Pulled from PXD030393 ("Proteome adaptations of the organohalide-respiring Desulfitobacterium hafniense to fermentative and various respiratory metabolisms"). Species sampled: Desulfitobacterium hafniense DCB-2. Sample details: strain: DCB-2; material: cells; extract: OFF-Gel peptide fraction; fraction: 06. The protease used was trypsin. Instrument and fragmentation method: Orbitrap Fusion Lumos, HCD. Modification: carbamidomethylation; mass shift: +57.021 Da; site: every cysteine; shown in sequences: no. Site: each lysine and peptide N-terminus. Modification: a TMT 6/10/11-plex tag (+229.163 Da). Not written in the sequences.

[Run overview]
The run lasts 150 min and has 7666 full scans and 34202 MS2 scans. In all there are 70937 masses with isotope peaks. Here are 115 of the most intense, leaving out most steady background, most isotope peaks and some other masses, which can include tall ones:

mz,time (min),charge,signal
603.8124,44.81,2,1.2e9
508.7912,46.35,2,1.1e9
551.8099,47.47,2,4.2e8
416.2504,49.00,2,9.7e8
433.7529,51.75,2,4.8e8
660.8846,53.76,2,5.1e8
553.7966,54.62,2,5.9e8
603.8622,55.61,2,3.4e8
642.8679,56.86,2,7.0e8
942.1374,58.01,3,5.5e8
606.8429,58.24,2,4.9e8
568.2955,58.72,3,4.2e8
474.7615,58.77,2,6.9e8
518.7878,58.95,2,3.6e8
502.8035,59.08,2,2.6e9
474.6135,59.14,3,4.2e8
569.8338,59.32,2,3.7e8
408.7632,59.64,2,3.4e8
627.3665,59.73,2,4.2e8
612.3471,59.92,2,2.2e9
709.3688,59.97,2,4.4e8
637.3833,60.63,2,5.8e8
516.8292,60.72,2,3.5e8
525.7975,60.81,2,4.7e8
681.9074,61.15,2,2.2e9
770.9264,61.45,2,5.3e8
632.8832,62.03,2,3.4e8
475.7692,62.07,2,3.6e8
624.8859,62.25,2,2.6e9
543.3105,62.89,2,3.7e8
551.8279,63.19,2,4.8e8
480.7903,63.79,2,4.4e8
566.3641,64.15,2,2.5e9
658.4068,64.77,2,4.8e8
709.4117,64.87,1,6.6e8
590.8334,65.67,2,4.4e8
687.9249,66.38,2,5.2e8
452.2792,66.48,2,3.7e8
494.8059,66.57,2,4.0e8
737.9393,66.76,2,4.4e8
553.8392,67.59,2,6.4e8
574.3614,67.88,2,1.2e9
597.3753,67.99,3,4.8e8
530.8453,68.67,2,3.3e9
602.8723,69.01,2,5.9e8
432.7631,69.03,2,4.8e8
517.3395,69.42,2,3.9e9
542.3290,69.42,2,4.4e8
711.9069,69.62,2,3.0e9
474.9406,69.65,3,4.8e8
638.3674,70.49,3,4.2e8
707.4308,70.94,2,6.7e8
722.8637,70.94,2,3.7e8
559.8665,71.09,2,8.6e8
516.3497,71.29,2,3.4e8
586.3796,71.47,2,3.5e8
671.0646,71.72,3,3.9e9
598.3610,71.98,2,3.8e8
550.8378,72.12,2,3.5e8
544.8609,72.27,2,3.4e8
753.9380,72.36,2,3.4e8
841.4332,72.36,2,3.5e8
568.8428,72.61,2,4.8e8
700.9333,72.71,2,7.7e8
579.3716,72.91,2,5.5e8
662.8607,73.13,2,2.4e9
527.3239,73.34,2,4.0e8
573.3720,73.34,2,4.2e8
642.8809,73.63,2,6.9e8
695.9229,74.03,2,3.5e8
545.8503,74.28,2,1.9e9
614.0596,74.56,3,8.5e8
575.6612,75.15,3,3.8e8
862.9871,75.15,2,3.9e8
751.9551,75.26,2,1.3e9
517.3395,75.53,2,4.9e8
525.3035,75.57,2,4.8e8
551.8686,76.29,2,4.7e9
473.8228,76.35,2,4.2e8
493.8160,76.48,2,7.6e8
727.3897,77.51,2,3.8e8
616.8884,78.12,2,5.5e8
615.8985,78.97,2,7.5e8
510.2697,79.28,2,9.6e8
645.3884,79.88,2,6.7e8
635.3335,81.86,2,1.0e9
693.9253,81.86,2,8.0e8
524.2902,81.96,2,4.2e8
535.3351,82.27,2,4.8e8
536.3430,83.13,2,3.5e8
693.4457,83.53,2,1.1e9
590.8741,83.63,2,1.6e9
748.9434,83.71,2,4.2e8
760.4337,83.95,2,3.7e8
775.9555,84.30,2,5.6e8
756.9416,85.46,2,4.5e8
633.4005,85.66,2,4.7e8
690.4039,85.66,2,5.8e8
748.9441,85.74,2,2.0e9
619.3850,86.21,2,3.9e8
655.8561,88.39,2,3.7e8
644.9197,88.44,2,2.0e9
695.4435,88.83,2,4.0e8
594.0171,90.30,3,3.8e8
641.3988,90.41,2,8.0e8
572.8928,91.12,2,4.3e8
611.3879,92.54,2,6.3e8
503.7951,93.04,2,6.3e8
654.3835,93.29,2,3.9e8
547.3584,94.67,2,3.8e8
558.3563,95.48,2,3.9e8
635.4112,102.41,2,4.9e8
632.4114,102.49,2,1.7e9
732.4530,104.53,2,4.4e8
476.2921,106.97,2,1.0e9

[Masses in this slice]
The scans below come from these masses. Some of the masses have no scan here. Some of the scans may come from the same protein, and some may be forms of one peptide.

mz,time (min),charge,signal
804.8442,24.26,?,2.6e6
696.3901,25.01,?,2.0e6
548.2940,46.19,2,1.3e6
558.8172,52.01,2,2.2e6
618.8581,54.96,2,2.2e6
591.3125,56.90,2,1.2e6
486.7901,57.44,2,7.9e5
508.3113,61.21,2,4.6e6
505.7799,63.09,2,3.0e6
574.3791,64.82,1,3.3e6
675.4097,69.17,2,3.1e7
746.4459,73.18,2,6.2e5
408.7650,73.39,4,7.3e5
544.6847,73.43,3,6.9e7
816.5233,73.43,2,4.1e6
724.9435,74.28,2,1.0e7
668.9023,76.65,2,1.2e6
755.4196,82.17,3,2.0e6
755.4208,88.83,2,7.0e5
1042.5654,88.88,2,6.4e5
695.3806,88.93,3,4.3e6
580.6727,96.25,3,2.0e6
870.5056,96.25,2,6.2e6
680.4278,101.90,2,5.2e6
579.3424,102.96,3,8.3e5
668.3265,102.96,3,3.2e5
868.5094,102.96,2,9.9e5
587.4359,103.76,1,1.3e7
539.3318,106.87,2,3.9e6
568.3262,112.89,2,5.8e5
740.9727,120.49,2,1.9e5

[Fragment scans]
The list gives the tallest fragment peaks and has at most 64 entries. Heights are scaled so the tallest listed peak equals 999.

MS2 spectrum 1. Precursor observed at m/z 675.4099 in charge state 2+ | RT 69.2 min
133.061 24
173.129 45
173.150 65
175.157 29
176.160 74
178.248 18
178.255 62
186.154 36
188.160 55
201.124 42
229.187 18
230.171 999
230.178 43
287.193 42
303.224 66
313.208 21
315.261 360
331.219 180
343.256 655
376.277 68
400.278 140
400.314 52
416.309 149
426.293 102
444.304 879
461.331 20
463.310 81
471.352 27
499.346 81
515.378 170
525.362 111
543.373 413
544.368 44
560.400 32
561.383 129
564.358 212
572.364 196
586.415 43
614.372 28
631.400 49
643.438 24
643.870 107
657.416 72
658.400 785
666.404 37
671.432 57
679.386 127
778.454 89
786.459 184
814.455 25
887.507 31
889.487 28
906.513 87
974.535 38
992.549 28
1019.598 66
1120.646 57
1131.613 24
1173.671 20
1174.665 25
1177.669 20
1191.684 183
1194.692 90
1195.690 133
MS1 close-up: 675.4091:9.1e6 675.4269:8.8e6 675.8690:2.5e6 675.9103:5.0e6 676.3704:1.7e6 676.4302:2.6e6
Peak annotations:
y(1)	376.28
y(2)	463.31
y(3)	564.36
y(4)	679.39
y(5)	778.45
y(6)	906.51
y(7)	1019.60
b(1)	331.22
b(2)	444.30
b(3)	572.36
b(4)	671.43
b(5)	786.46
b(6)	887.51
b(7)	974.54
y(6)-NH3	889.49
b(2)-H2O	426.29
a(1)	303.22
a(2)	416.31
a(3)	544.37
a(4)	643.44
parent-H2O 2+	666.40
intact tag	230.17
Call: TIQVDTSK
Est. probability: 0.99
Protein: Flagellar hook-associated protein 2 (Dhaf_4166, B8FTT2)

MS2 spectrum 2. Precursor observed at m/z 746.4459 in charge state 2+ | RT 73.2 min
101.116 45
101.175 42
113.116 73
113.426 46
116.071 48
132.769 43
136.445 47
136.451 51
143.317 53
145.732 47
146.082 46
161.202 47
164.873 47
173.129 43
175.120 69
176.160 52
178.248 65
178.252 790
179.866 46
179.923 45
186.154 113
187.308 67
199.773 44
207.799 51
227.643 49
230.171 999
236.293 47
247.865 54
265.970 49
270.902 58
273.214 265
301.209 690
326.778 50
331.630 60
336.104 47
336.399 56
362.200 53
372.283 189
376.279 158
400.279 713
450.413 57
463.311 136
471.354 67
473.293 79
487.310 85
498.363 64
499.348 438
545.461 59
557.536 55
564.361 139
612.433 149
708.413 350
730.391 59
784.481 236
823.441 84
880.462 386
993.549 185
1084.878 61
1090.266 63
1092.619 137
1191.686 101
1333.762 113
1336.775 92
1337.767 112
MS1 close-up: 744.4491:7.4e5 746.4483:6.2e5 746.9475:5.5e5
Peak annotations:
y(1)	376.28
y(2)	463.31
y(3)	564.36
y(5)	708.41
y(6)	823.44
y(7)	880.46
y(8)	993.55
y(9)	1092.62
y(10)	1191.69
b(1)	301.21
b(2)	400.28
b(3)	499.35
b(4)	612.43
b(6)	784.48
a(1)	273.21
a(2)	372.28
a(3)	471.35
intact tag	230.17
Call: AVVLGDGSTSK
Est. probability: 0.99
Protein: Flagellar hook-associated protein 2 (Dhaf_4166, B8FTT2)

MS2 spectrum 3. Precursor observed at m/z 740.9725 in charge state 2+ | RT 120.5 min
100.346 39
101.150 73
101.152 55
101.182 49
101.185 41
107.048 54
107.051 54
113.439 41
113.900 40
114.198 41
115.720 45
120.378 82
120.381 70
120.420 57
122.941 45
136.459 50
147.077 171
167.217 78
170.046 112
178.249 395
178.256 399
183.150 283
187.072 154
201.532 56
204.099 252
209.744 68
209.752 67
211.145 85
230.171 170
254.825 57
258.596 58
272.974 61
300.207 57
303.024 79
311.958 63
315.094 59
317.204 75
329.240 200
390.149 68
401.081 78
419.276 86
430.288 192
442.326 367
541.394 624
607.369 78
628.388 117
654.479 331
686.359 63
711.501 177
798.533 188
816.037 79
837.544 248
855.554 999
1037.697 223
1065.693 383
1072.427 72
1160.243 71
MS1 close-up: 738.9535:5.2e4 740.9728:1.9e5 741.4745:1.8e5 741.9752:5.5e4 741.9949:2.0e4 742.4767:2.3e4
Peak annotations:
y(1)	147.08
y(2)	204.10
b(1)	329.24
b(2)	442.33
b(3)	541.39
b(4)	654.48
b(5)	711.50
b(6)	798.53
b(7)	855.55
b(9)	1065.69
y(2)-NH3	187.07
b(7)-H2O	837.54
a(9)	1037.70
internal PI-CO	183.15
internal PI	211.15
intact tag	230.17
Call: VLVIGSGPIVIGQ
Est. probability: 0.99
Protein: Carbamoyl phosphate synthase large chain (carB, B8FT10)

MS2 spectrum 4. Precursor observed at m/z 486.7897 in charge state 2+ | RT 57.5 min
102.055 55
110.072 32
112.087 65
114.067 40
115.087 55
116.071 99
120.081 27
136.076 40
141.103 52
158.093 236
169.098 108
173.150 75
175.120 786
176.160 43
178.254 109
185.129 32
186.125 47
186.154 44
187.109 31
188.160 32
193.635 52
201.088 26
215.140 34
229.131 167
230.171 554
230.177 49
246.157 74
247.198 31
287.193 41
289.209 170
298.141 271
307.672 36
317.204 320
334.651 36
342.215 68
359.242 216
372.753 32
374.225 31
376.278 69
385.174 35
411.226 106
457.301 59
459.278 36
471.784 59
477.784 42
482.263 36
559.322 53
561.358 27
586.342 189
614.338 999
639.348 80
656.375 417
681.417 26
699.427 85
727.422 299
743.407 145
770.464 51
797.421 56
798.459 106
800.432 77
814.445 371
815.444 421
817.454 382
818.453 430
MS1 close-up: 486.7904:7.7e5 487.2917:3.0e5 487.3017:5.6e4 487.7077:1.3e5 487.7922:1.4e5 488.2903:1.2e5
Peak annotations:
y(1)	175.12
y(2)	246.16
y(3)	359.24
y(5)	559.32
y(6)	656.38
b(1)	317.20
b(4)	614.34
b(5)	727.42
b(6)	798.46
y(1)-NH3	158.09
y(2)-NH3	229.13
y(3)-NH3	342.22
y(6)-NH3	639.35
a(1)	289.21
a(3)	457.30
a(4)	586.34
a(5)	699.43
a(6)	770.46
parent-H2O 2+	477.78
internal PA-CO	141.10
internal PA	169.10
internal LA	185.13
internal AE	201.09
internal PAE	298.14
internal PAEL	411.23
internal PAELA	482.26
immonium E	102.06
immonium R-NH3	112.09
intact tag	230.17
Call: SPAELAR
Est. probability: 0.90
Protein: Pyruvate phosphate dikinase PEP/pyruvate-binding (Dhaf_3294, B8G2G2)

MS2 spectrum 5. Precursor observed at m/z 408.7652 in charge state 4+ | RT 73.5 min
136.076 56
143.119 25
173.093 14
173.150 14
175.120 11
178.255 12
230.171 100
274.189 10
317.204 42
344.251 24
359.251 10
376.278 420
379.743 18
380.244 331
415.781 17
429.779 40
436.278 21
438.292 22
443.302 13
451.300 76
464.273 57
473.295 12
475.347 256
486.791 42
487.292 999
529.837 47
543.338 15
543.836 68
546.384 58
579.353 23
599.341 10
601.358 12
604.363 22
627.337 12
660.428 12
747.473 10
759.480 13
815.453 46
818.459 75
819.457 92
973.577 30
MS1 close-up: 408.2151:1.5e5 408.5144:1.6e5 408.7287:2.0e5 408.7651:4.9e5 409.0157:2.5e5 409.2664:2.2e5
Peak annotations:
y(1)	376.28
y(2)	475.35
y(3)	546.38
b(3)	759.48
b(3) 2+	380.24
b(4) 2+	429.78
b(5)	973.58
b(5) 2+	487.29
b(6) 2+	543.84
b(7) 2+	579.35
y(1)-NH3	359.25
intact tag	230.17
Call: KGDVDLAVK
Est. probability: 0.99
Protein: Peptide-binding protein (Dhaf_0254, B8G0Q3)

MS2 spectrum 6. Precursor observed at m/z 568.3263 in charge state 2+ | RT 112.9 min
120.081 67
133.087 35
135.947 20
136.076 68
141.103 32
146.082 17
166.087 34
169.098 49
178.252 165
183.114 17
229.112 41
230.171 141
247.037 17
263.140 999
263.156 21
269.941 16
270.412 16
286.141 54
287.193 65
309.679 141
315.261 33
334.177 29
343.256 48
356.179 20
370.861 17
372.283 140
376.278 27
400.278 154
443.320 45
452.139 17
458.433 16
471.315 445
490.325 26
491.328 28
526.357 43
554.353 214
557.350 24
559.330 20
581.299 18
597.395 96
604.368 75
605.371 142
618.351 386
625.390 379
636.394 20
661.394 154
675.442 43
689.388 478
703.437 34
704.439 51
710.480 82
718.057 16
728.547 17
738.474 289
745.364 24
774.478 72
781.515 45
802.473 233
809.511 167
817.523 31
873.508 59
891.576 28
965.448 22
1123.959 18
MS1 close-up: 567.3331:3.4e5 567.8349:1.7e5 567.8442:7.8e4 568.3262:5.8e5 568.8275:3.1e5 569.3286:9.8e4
Peak annotations:
y(1)	166.09
y(2)	263.14
y(3)	334.18
b(1)	287.19
b(2)	400.28
b(3)	471.32
b(4)	618.35
b(5)	689.39
b(6)	802.47
b(7)	873.51
b(4)-CH4SO	554.35
b(5)-CH4SO	625.39
b(6)-CH4SO	738.47
b(7)-CH4SO	809.51
a(2)	372.28
a(3)	443.32
a(5)	661.39
a(6)	774.48
internal AP-CO	141.10
internal AP	169.10
immonium F	120.08
intact tag	230.17
Call: GIAM(+15.99)ALAPF
Est. probability: 0.99
Protein: Shikimate dehydrogenase (NADP(+)) (aroE, Q24UV9)

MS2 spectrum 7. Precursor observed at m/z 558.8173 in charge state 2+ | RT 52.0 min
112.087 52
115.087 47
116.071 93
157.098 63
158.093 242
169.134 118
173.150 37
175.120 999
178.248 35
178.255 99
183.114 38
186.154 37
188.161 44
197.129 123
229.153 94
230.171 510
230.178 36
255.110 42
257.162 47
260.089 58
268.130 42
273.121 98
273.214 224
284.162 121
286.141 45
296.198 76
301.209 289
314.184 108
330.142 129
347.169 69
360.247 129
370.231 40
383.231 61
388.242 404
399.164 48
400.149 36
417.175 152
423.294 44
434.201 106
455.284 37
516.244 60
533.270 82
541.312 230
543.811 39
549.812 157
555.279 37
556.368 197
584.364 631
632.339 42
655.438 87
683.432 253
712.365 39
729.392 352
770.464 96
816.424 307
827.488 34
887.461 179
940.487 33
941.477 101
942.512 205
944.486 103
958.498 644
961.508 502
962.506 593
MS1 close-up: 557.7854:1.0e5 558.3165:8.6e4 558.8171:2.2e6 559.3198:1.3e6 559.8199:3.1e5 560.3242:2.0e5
Peak annotations:
y(1)	175.12
y(3)	347.17
y(4)	434.20
y(5)	533.27
y(6)	632.34
y(7)	729.39
y(8)	816.42
b(1)	301.21
b(2)	388.24
b(4)	584.36
b(5)	683.43
b(6)	770.46
b(7)	827.49
b(8)	942.51
y(1)-NH3	158.09
y(2)-NH3	273.12
y(3)-NH3	330.14
y(4)-NH3	417.18
y(5)-NH3	516.24
y(7)-NH3	712.37
b(2)-H2O	370.23
a(1)	273.21
a(2)	360.25
a(4)	556.37
a(5)	655.44
parent-H2O 2+	549.81
internal PV-CO	169.13
internal PV	197.13
internal SGD	260.09
internal SPV	284.16
internal PVV	296.20
internal SPVV	383.23
internal PVVSGD	555.28
immonium R-NH3	112.09
intact tag	230.17
Call: ASPVVSGDR
Est. probability: 0.99
Protein: Nitrilase/cyanide hydratase and apolipoprotein N-acyltransferase (Dhaf_0264, B8G0R3)

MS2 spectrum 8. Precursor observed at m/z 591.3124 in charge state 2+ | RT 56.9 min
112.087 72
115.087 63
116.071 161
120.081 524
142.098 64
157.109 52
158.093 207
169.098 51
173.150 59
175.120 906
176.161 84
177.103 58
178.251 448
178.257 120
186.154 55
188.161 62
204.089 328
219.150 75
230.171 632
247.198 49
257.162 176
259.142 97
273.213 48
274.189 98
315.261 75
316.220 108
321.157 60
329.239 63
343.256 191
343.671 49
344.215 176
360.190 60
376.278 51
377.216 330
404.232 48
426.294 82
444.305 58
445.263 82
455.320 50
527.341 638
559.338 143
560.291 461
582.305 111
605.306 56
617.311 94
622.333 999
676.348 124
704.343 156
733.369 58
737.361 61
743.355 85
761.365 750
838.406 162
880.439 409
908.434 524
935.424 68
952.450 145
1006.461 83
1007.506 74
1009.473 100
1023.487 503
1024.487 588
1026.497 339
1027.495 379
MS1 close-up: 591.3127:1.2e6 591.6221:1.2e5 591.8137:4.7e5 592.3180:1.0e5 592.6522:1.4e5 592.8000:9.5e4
Peak annotations:
y(1)	175.12
y(2)	274.19
y(6)	622.33
y(7)	737.36
y(8)	838.41
b(1)	344.22
b(2)	445.26
b(3)	560.29
b(4)	617.31
b(5)	704.34
b(6)	761.37
b(7)	908.43
b(8)	1007.51
y(1)-H2O	157.11
y(1)-NH3	158.09
y(2)-NH3	257.16
y(3)-NH3	404.23
y(6)-NH3	605.31
b(6)-H2O	743.36
a(1)	316.22
a(5)	676.35
a(6)	733.37
a(7)	880.44
parent-H2O 2+	582.31
immonium R-NH3	112.09
immonium F	120.08
intact tag	230.17
Call: NTDGSGFVR
Est. probability: 0.99
Protein: Shikimate dehydrogenase (NADP(+)) (aroE, Q24UV9)

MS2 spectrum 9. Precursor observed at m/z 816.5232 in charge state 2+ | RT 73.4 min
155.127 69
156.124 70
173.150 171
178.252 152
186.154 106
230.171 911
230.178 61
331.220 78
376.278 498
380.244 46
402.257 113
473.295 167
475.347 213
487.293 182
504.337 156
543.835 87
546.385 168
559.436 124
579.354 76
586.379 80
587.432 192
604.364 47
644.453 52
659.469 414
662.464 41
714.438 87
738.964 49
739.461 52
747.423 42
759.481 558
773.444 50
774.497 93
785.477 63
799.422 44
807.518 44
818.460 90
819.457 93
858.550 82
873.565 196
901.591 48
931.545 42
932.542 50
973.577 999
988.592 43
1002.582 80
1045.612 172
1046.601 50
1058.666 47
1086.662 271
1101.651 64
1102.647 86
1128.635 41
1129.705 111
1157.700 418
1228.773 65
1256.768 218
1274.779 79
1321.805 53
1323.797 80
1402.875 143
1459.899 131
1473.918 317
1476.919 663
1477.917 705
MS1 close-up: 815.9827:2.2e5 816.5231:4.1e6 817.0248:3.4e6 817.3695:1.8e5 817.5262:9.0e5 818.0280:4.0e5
The same neutral mass as scan 5, in a different charge state and at about the same time. Shared peaks include scan 5's b(3), b(5), b(5) 2+, b(6) 2+, b(7) 2+, y(1), y(2) and y(3).
Peak annotations:
y(1)	376.28
y(2)	475.35
y(3)	546.39
y(4)	659.47
y(5)	774.50
y(6)	873.57
y(7)	988.59
y(8)	1045.61
b(1)	587.43
b(2)	644.45
b(3)	759.48
b(4)	858.55
b(5)	973.58
b(5) 2+	487.29
b(6)	1086.66
b(6) 2+	543.84
b(7)	1157.70
b(7) 2+	579.35
b(8)	1256.77
a(1)	559.44
a(6)	1058.67
a(7)	1129.71
a(8)	1228.77
parent-H2O 2+	807.52
intact tag	230.17
Call: KGDVDLAVK
Est. probability: 0.99
Protein: Peptide-binding protein (Dhaf_0254, B8G0Q3)

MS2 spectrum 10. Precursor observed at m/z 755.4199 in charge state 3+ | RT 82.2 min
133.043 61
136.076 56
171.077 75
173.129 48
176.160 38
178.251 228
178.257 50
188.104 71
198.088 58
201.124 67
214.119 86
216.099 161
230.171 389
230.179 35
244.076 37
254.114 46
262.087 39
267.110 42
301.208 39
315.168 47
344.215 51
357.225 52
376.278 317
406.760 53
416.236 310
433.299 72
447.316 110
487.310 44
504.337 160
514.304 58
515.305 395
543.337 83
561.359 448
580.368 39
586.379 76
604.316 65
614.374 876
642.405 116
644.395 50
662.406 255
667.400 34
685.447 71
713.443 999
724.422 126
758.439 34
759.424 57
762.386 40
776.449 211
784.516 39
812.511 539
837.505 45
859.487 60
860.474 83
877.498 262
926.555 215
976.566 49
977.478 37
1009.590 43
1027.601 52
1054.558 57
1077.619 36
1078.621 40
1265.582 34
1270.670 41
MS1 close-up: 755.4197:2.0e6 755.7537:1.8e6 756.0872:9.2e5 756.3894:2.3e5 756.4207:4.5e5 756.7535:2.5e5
Peak annotations:
y(1)	376.28
y(2)	447.32
y(3)	504.34
y(4)	561.36
y(5)	662.41
y(6)	776.45
y(7)	877.50
y(8)	976.57
y(9)	1077.62
b(1)	301.21
b(2)	416.24
b(3)	515.31
b(4)	614.37
b(5)	713.44
b(6)	812.51
b(7)	926.56
b(8)	1027.60
y(5)-H2O	644.40
y(6)-H2O	758.44
y(6)-NH3	759.42
y(7)-H2O	859.49
y(7)-NH3	860.47
b(8)-H2O	1009.59
b(10)-H2O	1270.67
a(3)	487.31
a(4)	586.38
a(5)	685.45
a(6)	784.52
internal TV-CO	173.13
internal NT-CO	188.10
internal NT-H2O	198.09
internal TV	201.12
internal VN	214.12
internal NT	216.10
internal TC-H2O	244.08
internal TC	262.09
internal VNT	315.17
immonium C(cam)	133.04
intact tag	230.17
y(9) 13C	1078.62
Call: ADVVVVNTCTVTNTGGAK
Est. probability: 0.99
Protein: Threonylcarbamoyladenosine tRNA methylthiotransferase MtaB (Dhaf_4295, B8FUN0)

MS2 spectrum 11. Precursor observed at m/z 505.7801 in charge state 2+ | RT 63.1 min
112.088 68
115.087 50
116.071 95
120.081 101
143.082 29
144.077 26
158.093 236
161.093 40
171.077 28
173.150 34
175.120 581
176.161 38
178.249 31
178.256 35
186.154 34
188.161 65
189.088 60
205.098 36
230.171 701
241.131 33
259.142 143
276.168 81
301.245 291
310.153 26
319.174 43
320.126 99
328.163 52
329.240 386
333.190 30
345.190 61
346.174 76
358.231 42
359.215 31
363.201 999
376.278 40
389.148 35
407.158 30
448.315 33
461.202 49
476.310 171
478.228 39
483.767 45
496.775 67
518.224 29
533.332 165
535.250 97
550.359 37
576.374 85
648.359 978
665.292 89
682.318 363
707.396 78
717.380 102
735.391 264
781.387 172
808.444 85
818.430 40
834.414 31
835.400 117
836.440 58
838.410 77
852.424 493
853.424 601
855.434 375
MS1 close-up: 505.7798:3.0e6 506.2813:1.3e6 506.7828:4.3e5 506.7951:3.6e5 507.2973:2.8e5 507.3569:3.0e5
Peak annotations:
y(1)	175.12
y(2)	276.17
y(3)	363.20
y(4)	478.23
y(5)	535.25
y(6)	682.32
b(1)	329.24
b(2)	476.31
b(3)	533.33
b(4)	648.36
b(5)	735.39
b(6)	836.44
y(1)-NH3	158.09
y(2)-NH3	259.14
y(3)-H2O	345.19
y(3)-NH3	346.17
y(4)-NH3	461.20
y(5)-NH3	518.22
y(6)-NH3	665.29
b(5)-H2O	717.38
b(6)-H2O	818.43
a(1)	301.25
a(2)	448.32
a(5)	707.40
a(6)	808.44
parent-H2O 2+	496.78
internal ST-CO	161.09
internal ST-H2O	171.08
internal ST	189.09
internal FG	205.10
internal FGD	320.13
internal FGDS	407.16
immonium R-NH3	112.09
immonium F	120.08
intact tag	230.17
Call: VFGDSTR
Est. probability: 0.99
Protein: Transcriptional regulator, ArsR family (Dhaf_0925, B8FYA1)

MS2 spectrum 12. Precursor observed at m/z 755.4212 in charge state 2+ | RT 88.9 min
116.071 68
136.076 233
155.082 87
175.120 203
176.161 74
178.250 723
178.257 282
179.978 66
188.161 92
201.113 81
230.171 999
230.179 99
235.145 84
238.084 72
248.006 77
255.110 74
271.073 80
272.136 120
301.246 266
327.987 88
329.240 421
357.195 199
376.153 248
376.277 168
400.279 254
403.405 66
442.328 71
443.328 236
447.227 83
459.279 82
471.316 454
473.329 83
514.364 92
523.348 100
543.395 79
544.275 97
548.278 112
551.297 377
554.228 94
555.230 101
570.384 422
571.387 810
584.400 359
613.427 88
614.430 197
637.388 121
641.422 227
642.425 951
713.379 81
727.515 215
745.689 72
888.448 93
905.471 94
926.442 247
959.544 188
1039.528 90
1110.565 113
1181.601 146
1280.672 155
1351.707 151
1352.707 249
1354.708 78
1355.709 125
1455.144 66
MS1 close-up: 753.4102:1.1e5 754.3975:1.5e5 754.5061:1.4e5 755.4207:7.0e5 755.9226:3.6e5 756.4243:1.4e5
Peak annotations:
y(1)	175.12
y(4)	551.30
y(7)	926.44
y(8)	1039.53
y(9)	1110.57
y(10)	1181.60
b(1)	329.24
b(2)	400.28
b(3)	471.32
b(4)	584.40
b(7)	959.54
y(2)-NH3	272.14
a(1)	301.25
internal PYD	376.15
immonium Y	136.08
intact tag	230.17
Call: VAALPYDVYNR
Est. probability: 0.99
Protein: DUF1015 domain-containing protein (Dhaf_4577, B8FWT0)

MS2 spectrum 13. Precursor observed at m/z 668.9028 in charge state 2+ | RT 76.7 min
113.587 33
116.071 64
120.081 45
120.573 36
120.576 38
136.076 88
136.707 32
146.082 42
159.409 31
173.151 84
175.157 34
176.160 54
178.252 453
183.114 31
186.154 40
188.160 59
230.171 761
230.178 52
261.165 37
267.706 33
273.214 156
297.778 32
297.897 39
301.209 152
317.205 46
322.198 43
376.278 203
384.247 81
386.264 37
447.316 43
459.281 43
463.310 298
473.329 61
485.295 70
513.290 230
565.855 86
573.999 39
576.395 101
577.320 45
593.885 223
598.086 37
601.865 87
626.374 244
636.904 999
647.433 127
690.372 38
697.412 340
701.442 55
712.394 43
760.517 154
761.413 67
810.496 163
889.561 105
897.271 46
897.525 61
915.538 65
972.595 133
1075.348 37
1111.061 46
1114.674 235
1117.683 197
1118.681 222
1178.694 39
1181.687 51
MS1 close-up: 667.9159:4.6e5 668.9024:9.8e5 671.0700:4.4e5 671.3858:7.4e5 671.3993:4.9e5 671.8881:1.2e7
Peak annotations:
y(1)	376.28
y(2)	463.31
y(3)	576.40
y(4)	647.43
y(5)	760.52
y(6)	889.56
b(1)	301.21
b(4)	690.37
b(5)	761.41
y(7)-CH4SO	972.60
b(2)-CH4SO	384.25
b(3)-CH4SO	513.29
b(4)-CH4SO	626.37
b(5)-CH4SO	697.41
b(6)-CH4SO	810.50
b(7)-CH4SO	897.53
a(1)	273.21
parent-CH4SO 2+	636.90
intact tag	230.17
Call: AM(+15.99)ELALSK
Est. probability: 0.99
Protein: Flagellar hook-associated protein 2 (Dhaf_4166, B8FTT2)

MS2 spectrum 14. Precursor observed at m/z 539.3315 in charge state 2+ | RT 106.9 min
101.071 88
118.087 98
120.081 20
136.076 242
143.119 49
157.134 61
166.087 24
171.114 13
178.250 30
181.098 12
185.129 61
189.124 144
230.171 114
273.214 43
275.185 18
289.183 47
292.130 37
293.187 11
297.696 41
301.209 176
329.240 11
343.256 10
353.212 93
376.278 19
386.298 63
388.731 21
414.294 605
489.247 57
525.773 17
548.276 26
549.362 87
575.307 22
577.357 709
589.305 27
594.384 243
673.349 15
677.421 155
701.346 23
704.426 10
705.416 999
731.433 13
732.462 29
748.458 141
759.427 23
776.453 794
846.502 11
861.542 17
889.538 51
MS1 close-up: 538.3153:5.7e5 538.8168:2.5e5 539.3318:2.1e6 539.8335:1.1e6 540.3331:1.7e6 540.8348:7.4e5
Peak annotations:
y(1)	118.09
y(2)	189.12
b(1)	301.21
b(2)	414.29
b(3)	577.36
b(4)	705.42
b(5)	776.45
b(6)	889.54
y(2)-H2O	171.11
b(5)-NH3	759.43
a(1)	273.21
a(2)	386.30
a(3)	549.36
a(4)	677.42
a(5)	748.46
a(6)	861.54
internal AL-CO	157.13
internal AL	185.13
internal YQ	292.13
immonium Q	101.07
immonium Y	136.08
intact tag	230.17
Call: ALYQALAV
Est. probability: 0.95
Protein: Shikimate dehydrogenase (NADP(+)) (aroE, Q24UV9)

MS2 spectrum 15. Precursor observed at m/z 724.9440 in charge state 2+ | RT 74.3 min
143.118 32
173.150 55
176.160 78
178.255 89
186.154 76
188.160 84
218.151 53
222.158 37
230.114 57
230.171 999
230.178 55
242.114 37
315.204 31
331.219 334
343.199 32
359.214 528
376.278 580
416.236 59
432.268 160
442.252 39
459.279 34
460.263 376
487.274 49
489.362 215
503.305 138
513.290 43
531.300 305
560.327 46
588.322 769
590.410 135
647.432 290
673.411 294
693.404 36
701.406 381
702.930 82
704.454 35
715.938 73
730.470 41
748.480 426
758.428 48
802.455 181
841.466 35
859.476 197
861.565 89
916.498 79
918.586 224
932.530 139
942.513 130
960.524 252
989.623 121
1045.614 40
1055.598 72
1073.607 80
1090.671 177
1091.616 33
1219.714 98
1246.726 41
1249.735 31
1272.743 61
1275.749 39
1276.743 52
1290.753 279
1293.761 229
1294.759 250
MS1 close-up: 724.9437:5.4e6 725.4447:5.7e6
Peak annotations:
y(1)	376.28
y(2)	489.36
y(3)	590.41
y(4)	647.43
y(5)	748.48
y(6)	861.57
y(7)	918.59
y(8)	989.62
y(9)	1090.67
b(1)	359.21
b(2)	460.26
b(3)	531.30
b(4)	588.32
b(5)	701.41
b(6)	802.46
b(7)	859.48
b(8)	960.52
b(9)	1073.61
y(5)-H2O	730.47
b(2)-H2O	442.25
b(3)-H2O	513.29
b(7)-H2O	841.47
b(8)-H2O	942.51
b(9)-H2O	1055.60
a(1)	331.22
a(2)	432.27
a(3)	503.31
a(4)	560.33
a(5)	673.41
a(8)	932.53
a(9)	1045.61
parent-H2O 2+	715.94
internal TAG	230.11
internal TAGI	343.20
intact tag	230.17
Call: ETAGITGTIK
Est. probability: 0.60
Alternative assignments: ETAGLTGTIK (prob. 0.40)
Protein: Flagellar hook-associated protein 2 (Dhaf_4166, B8FTT2)

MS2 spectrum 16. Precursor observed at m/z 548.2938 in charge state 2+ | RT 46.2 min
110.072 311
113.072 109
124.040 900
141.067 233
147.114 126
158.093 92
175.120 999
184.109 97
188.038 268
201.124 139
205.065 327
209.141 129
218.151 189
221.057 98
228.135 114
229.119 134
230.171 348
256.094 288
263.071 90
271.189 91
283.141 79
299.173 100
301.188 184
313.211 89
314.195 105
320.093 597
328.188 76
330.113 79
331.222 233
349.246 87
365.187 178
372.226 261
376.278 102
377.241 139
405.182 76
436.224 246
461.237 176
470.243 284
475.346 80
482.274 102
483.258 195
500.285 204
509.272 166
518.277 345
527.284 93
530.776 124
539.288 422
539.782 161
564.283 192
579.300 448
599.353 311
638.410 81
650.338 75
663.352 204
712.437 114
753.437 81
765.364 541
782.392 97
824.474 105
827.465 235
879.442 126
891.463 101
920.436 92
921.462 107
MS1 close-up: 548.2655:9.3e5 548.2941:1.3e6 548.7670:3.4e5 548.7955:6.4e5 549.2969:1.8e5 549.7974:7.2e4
Peak annotations:
y(1)	175.12
y(2)	331.22
b(1)	377.24
b(3)	579.30
b(4)	650.34
b(5)	765.36
b(6)	921.46
b(6) 2+	461.24
y(1)-NH3	158.09
y(2)-H2O	313.21
y(2)-NH3	314.20
a(1)	349.25
parent-H2O 2+	539.29
parent-NH3 2+	539.78
intact tag	230.17
Call: FSDADRR
Est. probability: 0.90
Protein: Carbamoyl phosphate synthase large chain (carB, B8FT10)

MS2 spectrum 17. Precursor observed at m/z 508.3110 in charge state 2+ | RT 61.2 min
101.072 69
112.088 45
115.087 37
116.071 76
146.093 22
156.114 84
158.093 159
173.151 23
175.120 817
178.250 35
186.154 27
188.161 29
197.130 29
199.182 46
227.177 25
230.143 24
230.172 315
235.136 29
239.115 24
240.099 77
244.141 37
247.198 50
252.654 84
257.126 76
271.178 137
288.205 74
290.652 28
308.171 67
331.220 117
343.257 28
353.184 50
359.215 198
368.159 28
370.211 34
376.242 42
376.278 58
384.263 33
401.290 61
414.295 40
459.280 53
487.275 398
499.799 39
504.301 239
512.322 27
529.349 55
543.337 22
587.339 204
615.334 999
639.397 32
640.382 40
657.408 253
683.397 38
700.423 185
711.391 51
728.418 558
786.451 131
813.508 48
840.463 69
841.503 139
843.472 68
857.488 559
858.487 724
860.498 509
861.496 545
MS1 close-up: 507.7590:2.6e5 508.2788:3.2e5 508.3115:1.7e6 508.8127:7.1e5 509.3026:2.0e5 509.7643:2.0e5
Peak annotations:
y(1)	175.12
y(2)	288.21
b(1)	343.26
b(2)	414.30
b(3)	543.34
b(5)	728.42
b(6)	841.50
y(1)-NH3	158.09
y(2)-NH3	271.18
b(5)-NH3	711.39
a(5)	700.42
a(6)	813.51
parent-NH3 2+	499.80
immonium R-NH3	112.09
intact tag	230.17
Call: LAEANLR
Est. probability: 0.30

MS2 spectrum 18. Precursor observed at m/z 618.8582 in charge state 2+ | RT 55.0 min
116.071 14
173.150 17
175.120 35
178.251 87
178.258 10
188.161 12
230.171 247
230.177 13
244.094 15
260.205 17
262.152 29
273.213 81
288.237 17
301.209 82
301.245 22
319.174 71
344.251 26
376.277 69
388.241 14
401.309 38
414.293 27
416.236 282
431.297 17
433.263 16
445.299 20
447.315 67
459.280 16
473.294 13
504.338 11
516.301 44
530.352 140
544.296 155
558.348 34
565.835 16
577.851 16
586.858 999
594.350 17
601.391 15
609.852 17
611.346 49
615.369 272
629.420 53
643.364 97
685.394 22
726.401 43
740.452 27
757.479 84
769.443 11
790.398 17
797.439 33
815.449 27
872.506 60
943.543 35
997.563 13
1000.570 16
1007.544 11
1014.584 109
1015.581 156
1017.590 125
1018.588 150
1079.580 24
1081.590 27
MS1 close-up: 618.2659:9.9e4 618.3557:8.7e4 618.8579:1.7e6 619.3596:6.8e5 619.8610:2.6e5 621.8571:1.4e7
Peak annotations:
y(1)	376.28
y(2)	447.32
y(3)	594.35
b(1)	301.21
b(2)	416.24
b(3)	544.30
b(4)	643.36
b(5)	790.40
y(3)-CH4SO	530.35
y(4)-CH4SO	629.42
y(5)-CH4SO	757.48
y(6)-CH4SO	872.51
b(5)-CH4SO	726.40
b(6)-CH4SO	797.44
a(1)	273.21
a(2)	388.24
a(3)	516.30
a(4)	615.37
parent-CH4SO 2+	586.86
parent-H2O 2+	609.85
intact tag	230.17
Call: ADQVM(+15.99)AK
Est. probability: 0.99
Protein: Putative anti-sigma regulatory factor, serine/threonine protein kinase (Dhaf_4432, B8FVN5)

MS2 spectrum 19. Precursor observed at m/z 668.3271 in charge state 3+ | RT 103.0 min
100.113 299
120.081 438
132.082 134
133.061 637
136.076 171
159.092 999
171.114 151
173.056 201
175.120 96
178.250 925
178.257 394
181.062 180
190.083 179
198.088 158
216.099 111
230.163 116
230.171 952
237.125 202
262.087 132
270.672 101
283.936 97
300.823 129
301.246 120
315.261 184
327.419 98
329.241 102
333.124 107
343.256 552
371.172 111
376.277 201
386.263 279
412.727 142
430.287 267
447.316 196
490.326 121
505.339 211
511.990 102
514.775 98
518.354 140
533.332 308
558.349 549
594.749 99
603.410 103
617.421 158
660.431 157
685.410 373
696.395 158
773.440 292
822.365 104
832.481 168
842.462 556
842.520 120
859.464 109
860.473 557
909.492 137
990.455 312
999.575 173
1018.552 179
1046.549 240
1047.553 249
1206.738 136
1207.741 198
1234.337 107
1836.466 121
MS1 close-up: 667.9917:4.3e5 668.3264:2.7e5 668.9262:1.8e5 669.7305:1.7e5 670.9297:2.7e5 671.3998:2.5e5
Peak annotations:
y(1)	133.06
y(2)	190.08
b(1)	343.26
b(2)	430.29
b(3)	558.35
b(5)	773.44
b(6)	860.47
b(7)	1046.55
y(2)-NH3	173.06
b(6)-H2O	842.46
a(1)	315.26
a(6)	832.48
a(7)	1018.55
internal ANM(+15.99)	333.12
immonium F	120.08
immonium W	159.09
intact tag	230.17
b(7) 13C	1047.55
Call: LSQQSSWLANM(+15.99)FSSGN at M+1
Est. probability: 0.90
Alternative assignments: LSQQSSWLSNMFSSGN at M+1 (prob. 0.05)
Protein: Flagellar hook-associated protein 2 (Dhaf_4166, B8FTT2)

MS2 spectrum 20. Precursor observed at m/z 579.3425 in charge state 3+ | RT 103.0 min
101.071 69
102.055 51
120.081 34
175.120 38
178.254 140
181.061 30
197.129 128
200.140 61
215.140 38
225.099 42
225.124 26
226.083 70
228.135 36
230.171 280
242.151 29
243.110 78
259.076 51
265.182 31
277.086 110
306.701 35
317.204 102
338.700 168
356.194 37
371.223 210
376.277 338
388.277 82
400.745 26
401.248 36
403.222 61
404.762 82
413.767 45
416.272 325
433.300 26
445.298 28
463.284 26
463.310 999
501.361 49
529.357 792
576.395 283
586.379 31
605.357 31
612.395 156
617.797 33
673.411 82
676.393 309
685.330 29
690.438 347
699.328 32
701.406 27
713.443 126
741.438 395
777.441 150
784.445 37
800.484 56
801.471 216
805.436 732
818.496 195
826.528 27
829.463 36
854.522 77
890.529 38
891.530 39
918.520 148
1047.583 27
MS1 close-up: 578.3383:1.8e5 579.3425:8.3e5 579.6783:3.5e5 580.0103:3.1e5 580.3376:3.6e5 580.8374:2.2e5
Peak annotations:
y(1)	376.28
y(2)	463.31
y(3)	576.40
y(4)	690.44
y(5)	818.50
y(8) 3+	403.22
b(1)	317.20
b(2)	416.27
b(3)	529.36
b(4)	676.39
b(5)	805.44
b(6)	918.52
y(2)-H2O	445.30
y(4)-NH3	673.41
y(5)-H2O	800.48
y(5)-NH3	801.47
y(5)-H2O 2+	400.75
y(10)-H2O 2+	701.41
b(4)-CH4SO	612.40
b(5)-CH4SO	741.44
b(6)-CH4SO	854.52
a(2)	388.28
a(3)	501.36
a(5)	777.44
a(6)	890.53
internal NL-CO	200.14
internal NL	228.14
internal IQ	242.15
internal QN	243.11
internal M(+15.99)E-H2O	259.08
internal M(+15.99)E	277.09
internal IQN	356.19
immonium Q	101.07
immonium E	102.06
intact tag	230.17
a(6) 13C	891.53
Call: SVLM(+15.99)EIQNLSK
Est. probability: 0.99
Protein: Oligopeptide/dipeptide ABC transporter, ATPase subunit (Dhaf_0457, B8G201)

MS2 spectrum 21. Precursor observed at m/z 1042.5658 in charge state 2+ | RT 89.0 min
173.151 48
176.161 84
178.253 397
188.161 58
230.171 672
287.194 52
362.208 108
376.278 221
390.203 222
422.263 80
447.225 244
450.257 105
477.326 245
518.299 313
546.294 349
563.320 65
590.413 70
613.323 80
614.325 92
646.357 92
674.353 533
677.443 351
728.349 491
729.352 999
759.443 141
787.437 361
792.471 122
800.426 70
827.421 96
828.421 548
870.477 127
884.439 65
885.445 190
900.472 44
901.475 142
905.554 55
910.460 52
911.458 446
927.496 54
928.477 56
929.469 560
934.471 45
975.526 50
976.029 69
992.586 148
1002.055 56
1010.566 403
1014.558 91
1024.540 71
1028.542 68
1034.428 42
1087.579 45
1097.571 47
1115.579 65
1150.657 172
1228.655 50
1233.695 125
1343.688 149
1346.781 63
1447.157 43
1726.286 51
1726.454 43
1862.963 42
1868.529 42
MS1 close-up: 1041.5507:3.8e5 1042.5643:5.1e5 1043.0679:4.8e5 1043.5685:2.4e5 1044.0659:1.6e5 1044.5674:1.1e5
Peak annotations:
y(1)	376.28
y(2)	477.33
y(3)	590.41
y(4)	677.44
y(5)	792.47
y(6)	905.55
y(7)	992.59
y(9)	1150.66
b(1)	390.20
b(2)	447.23
b(3)	546.29
b(4)	674.35
b(5)	787.44
b(6)	934.47
y(10)-CH4SO	1233.70
y(11)-CH4SO	1346.78
b(6)-CH4SO	870.48
b(7)-CH4SO	927.50
b(8)-CH4SO	1028.54
b(9)-CH4SO	1115.58
b(10)-CH4SO	1228.66
b(11)-CH4SO	1343.69
a(1)	362.21
a(3)	518.30
a(4)	646.36
a(5)	759.44
parent-CH4SO 2+	1010.57
intact tag	230.17
Call: CGVQLM(+15.99)GTSLDSITK
Est. probability: 0.99
Protein: Carbamoyl phosphate synthase large chain (carB, B8FT10)

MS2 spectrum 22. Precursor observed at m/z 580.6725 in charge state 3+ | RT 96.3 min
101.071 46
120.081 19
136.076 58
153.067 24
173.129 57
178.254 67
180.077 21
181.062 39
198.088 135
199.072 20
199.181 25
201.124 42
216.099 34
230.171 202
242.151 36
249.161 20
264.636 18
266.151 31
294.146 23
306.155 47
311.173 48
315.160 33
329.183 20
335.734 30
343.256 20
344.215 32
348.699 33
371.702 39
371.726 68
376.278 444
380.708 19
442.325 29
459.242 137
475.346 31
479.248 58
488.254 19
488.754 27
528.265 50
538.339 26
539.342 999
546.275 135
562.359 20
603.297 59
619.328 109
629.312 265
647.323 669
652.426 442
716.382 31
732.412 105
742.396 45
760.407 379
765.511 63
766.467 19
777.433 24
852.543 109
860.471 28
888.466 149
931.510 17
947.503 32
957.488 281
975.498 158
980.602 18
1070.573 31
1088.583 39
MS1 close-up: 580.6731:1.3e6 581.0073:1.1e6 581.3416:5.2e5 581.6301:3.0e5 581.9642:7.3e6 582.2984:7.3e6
Peak annotations:
y(1)	376.28
y(2)	539.34
y(3)	652.43
y(4)	765.51
y(5)	852.54
y(6)	980.60
b(1)	344.22
b(2)	459.24
b(3)	546.28
b(4)	647.32
b(5)	760.41
b(6)	888.47
b(7)	975.50
b(8)	1088.58
y(7)-H2O 2+	538.34
b(3)-H2O	528.27
b(4)-H2O	629.31
b(5)-H2O	742.40
b(7)-H2O	957.49
b(8)-H2O	1070.57
a(4)	619.33
a(5)	732.41
a(6)	860.47
a(7)	947.50
internal SL-CO	173.13
internal QS-H2O	198.09
internal SL	201.12
internal QS	216.10
internal LQ	242.15
internal LQS-H2O	311.17
internal LQS	329.18
immonium Q	101.07
immonium Y	136.08
intact tag	230.17
Call: NDSTLQSLIYK
Est. probability: 0.99
Protein: Flagellar hook-associated protein 2 (Dhaf_4166, B8FTT2)

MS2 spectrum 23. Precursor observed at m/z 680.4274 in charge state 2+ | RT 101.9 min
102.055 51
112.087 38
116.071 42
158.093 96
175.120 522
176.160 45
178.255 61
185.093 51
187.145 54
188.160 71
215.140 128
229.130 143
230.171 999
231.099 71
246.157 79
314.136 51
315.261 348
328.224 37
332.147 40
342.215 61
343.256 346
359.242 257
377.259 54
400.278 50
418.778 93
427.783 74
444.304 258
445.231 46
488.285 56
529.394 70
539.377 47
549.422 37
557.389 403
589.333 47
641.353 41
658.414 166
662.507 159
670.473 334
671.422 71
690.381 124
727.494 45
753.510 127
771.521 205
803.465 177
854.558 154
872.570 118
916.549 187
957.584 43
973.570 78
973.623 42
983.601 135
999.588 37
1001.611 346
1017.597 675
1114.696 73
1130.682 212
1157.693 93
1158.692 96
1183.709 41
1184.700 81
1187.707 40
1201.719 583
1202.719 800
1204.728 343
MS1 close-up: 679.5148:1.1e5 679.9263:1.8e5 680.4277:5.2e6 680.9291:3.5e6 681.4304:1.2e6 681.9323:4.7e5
Peak annotations:
y(1)	175.12
y(2)	246.16
y(3)	359.24
y(4)	488.29
y(5)	589.33
y(6)	690.38
y(7)	803.47
y(8)	916.55
y(9)	1017.60
b(1)	343.26
b(2)	444.30
b(3)	557.39
b(4)	670.47
b(5)	771.52
b(6)	872.57
b(7)	1001.61
b(8)	1114.70
y(1)-NH3	158.09
y(2)-NH3	229.13
y(3)-NH3	342.22
y(9)-H2O	999.59
b(3)-H2O	539.38
b(5)-H2O	753.51
b(6)-H2O	854.56
b(7)-H2O	983.60
a(1)	315.26
a(3)	529.39
a(7)	973.62
parent-H2O 2+	671.42
internal TL-CO	187.15
internal TL	215.14
internal TE	231.10
internal TTE-H2O	314.14
internal TLL	328.22
internal TTE	332.15
internal LTTE	445.23
immonium E	102.06
immonium R-NH3	112.09
intact tag	230.17
Call: ITLLTTEIAR
Est. probability: 0.99
Protein: Carbamoyl phosphate synthase large chain (carB, B8FT10)

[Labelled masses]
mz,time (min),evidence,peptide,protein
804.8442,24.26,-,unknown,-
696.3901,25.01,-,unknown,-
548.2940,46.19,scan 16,FSDADRR,carB
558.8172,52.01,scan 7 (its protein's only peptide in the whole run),ASPVVSGDR,Nitrilase/cyanide hydratase and apolipoprotein N-acyltransferase (B8G0R3) (rests on one peptide)
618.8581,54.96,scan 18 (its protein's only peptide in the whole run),ADQVM(+15.99)AK,"Putative anti-sigma regulatory factor, serine/threonine protein kinase (B8FVN5) (rests on one peptide)"
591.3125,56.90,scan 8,NTDGSGFVR,aroE
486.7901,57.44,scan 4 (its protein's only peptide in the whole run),SPAELAR,Pyruvate phosphate dikinase PEP/pyruvate-binding (B8G2G2) (rests on one peptide)
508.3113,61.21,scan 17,LAEANLR (only a guess),-
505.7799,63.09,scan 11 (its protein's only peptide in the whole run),VFGDSTR,"Transcriptional regulator, ArsR family (B8FYA1) (rests on one peptide)"
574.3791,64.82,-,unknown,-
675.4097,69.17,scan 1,TIQVDTSK,Flagellar hook-associated protein 2 (B8FTT2)
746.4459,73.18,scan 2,AVVLGDGSTSK,Flagellar hook-associated protein 2 (B8FTT2)
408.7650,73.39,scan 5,KGDVDLAVK,Peptide-binding protein (B8G0Q3)
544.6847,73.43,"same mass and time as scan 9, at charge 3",KGDVDLAVK,Peptide-binding protein (B8G0Q3)
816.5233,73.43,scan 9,KGDVDLAVK,Peptide-binding protein (B8G0Q3)
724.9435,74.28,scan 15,ETAGITGTIK (I or L uncertain),Flagellar hook-associated protein 2 (B8FTT2)
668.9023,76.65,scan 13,AM(+15.99)ELALSK,Flagellar hook-associated protein 2 (B8FTT2)
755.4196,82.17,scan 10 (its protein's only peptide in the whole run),ADVVVVNTCTVTNTGGAK,Threonylcarbamoyladenosine tRNA methylthiotransferase MtaB (B8FUN0) (rests on one peptide)
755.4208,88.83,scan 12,VAALPYDVYNR,DUF1015 domain-containing protein (B8FWT0)
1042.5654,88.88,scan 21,CGVQLM(+15.99)GTSLDSITK,carB
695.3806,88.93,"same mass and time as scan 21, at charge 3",CGVQLM(+15.99)GTSLDSITK,carB
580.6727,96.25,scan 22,NDSTLQSLIYK,Flagellar hook-associated protein 2 (B8FTT2)
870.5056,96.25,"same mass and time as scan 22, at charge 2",NDSTLQSLIYK,Flagellar hook-associated protein 2 (B8FTT2)
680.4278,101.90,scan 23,ITLLTTEIAR,carB
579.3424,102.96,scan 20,SVLM(+15.99)EIQNLSK,"Oligopeptide/dipeptide ABC transporter, ATPase subunit (B8G201)"
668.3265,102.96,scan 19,LSQQSSWLANM(+15.99)FSSGN at M+1,Flagellar hook-associated protein 2 (B8FTT2)
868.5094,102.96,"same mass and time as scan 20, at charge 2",SVLM(+15.99)EIQNLSK,"Oligopeptide/dipeptide ABC transporter, ATPase subunit (B8G201)"
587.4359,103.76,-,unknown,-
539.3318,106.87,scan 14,ALYQALAV,aroE
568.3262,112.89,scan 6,GIAM(+15.99)ALAPF,aroE
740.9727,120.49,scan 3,VLVIGSGPIVIGQ,carB

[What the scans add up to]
- Scans 1, 2, 13, 15, 19 and 22: 6 peptides of Flagellar hook-associated protein 2 (Dhaf_4166, B8FTT2). These scans cover residues 138-156, 343-353, 440-449 and 487-510 of its 510 residues.
- Scans 3, 16, 21 and 23: 4 peptides of Carbamoyl phosphate synthase large chain (carB, B8FT10). These scans cover residues 16-28, 117-131, 371-377 and 806-815 of its 1065 residues.
- Scans 6, 8 and 14: 3 peptides of Shikimate dehydrogenase (NADP(+)) (aroE, Q24UV9). These scans cover residues 100-108, 133-141 and 266-273 of its 273 residues.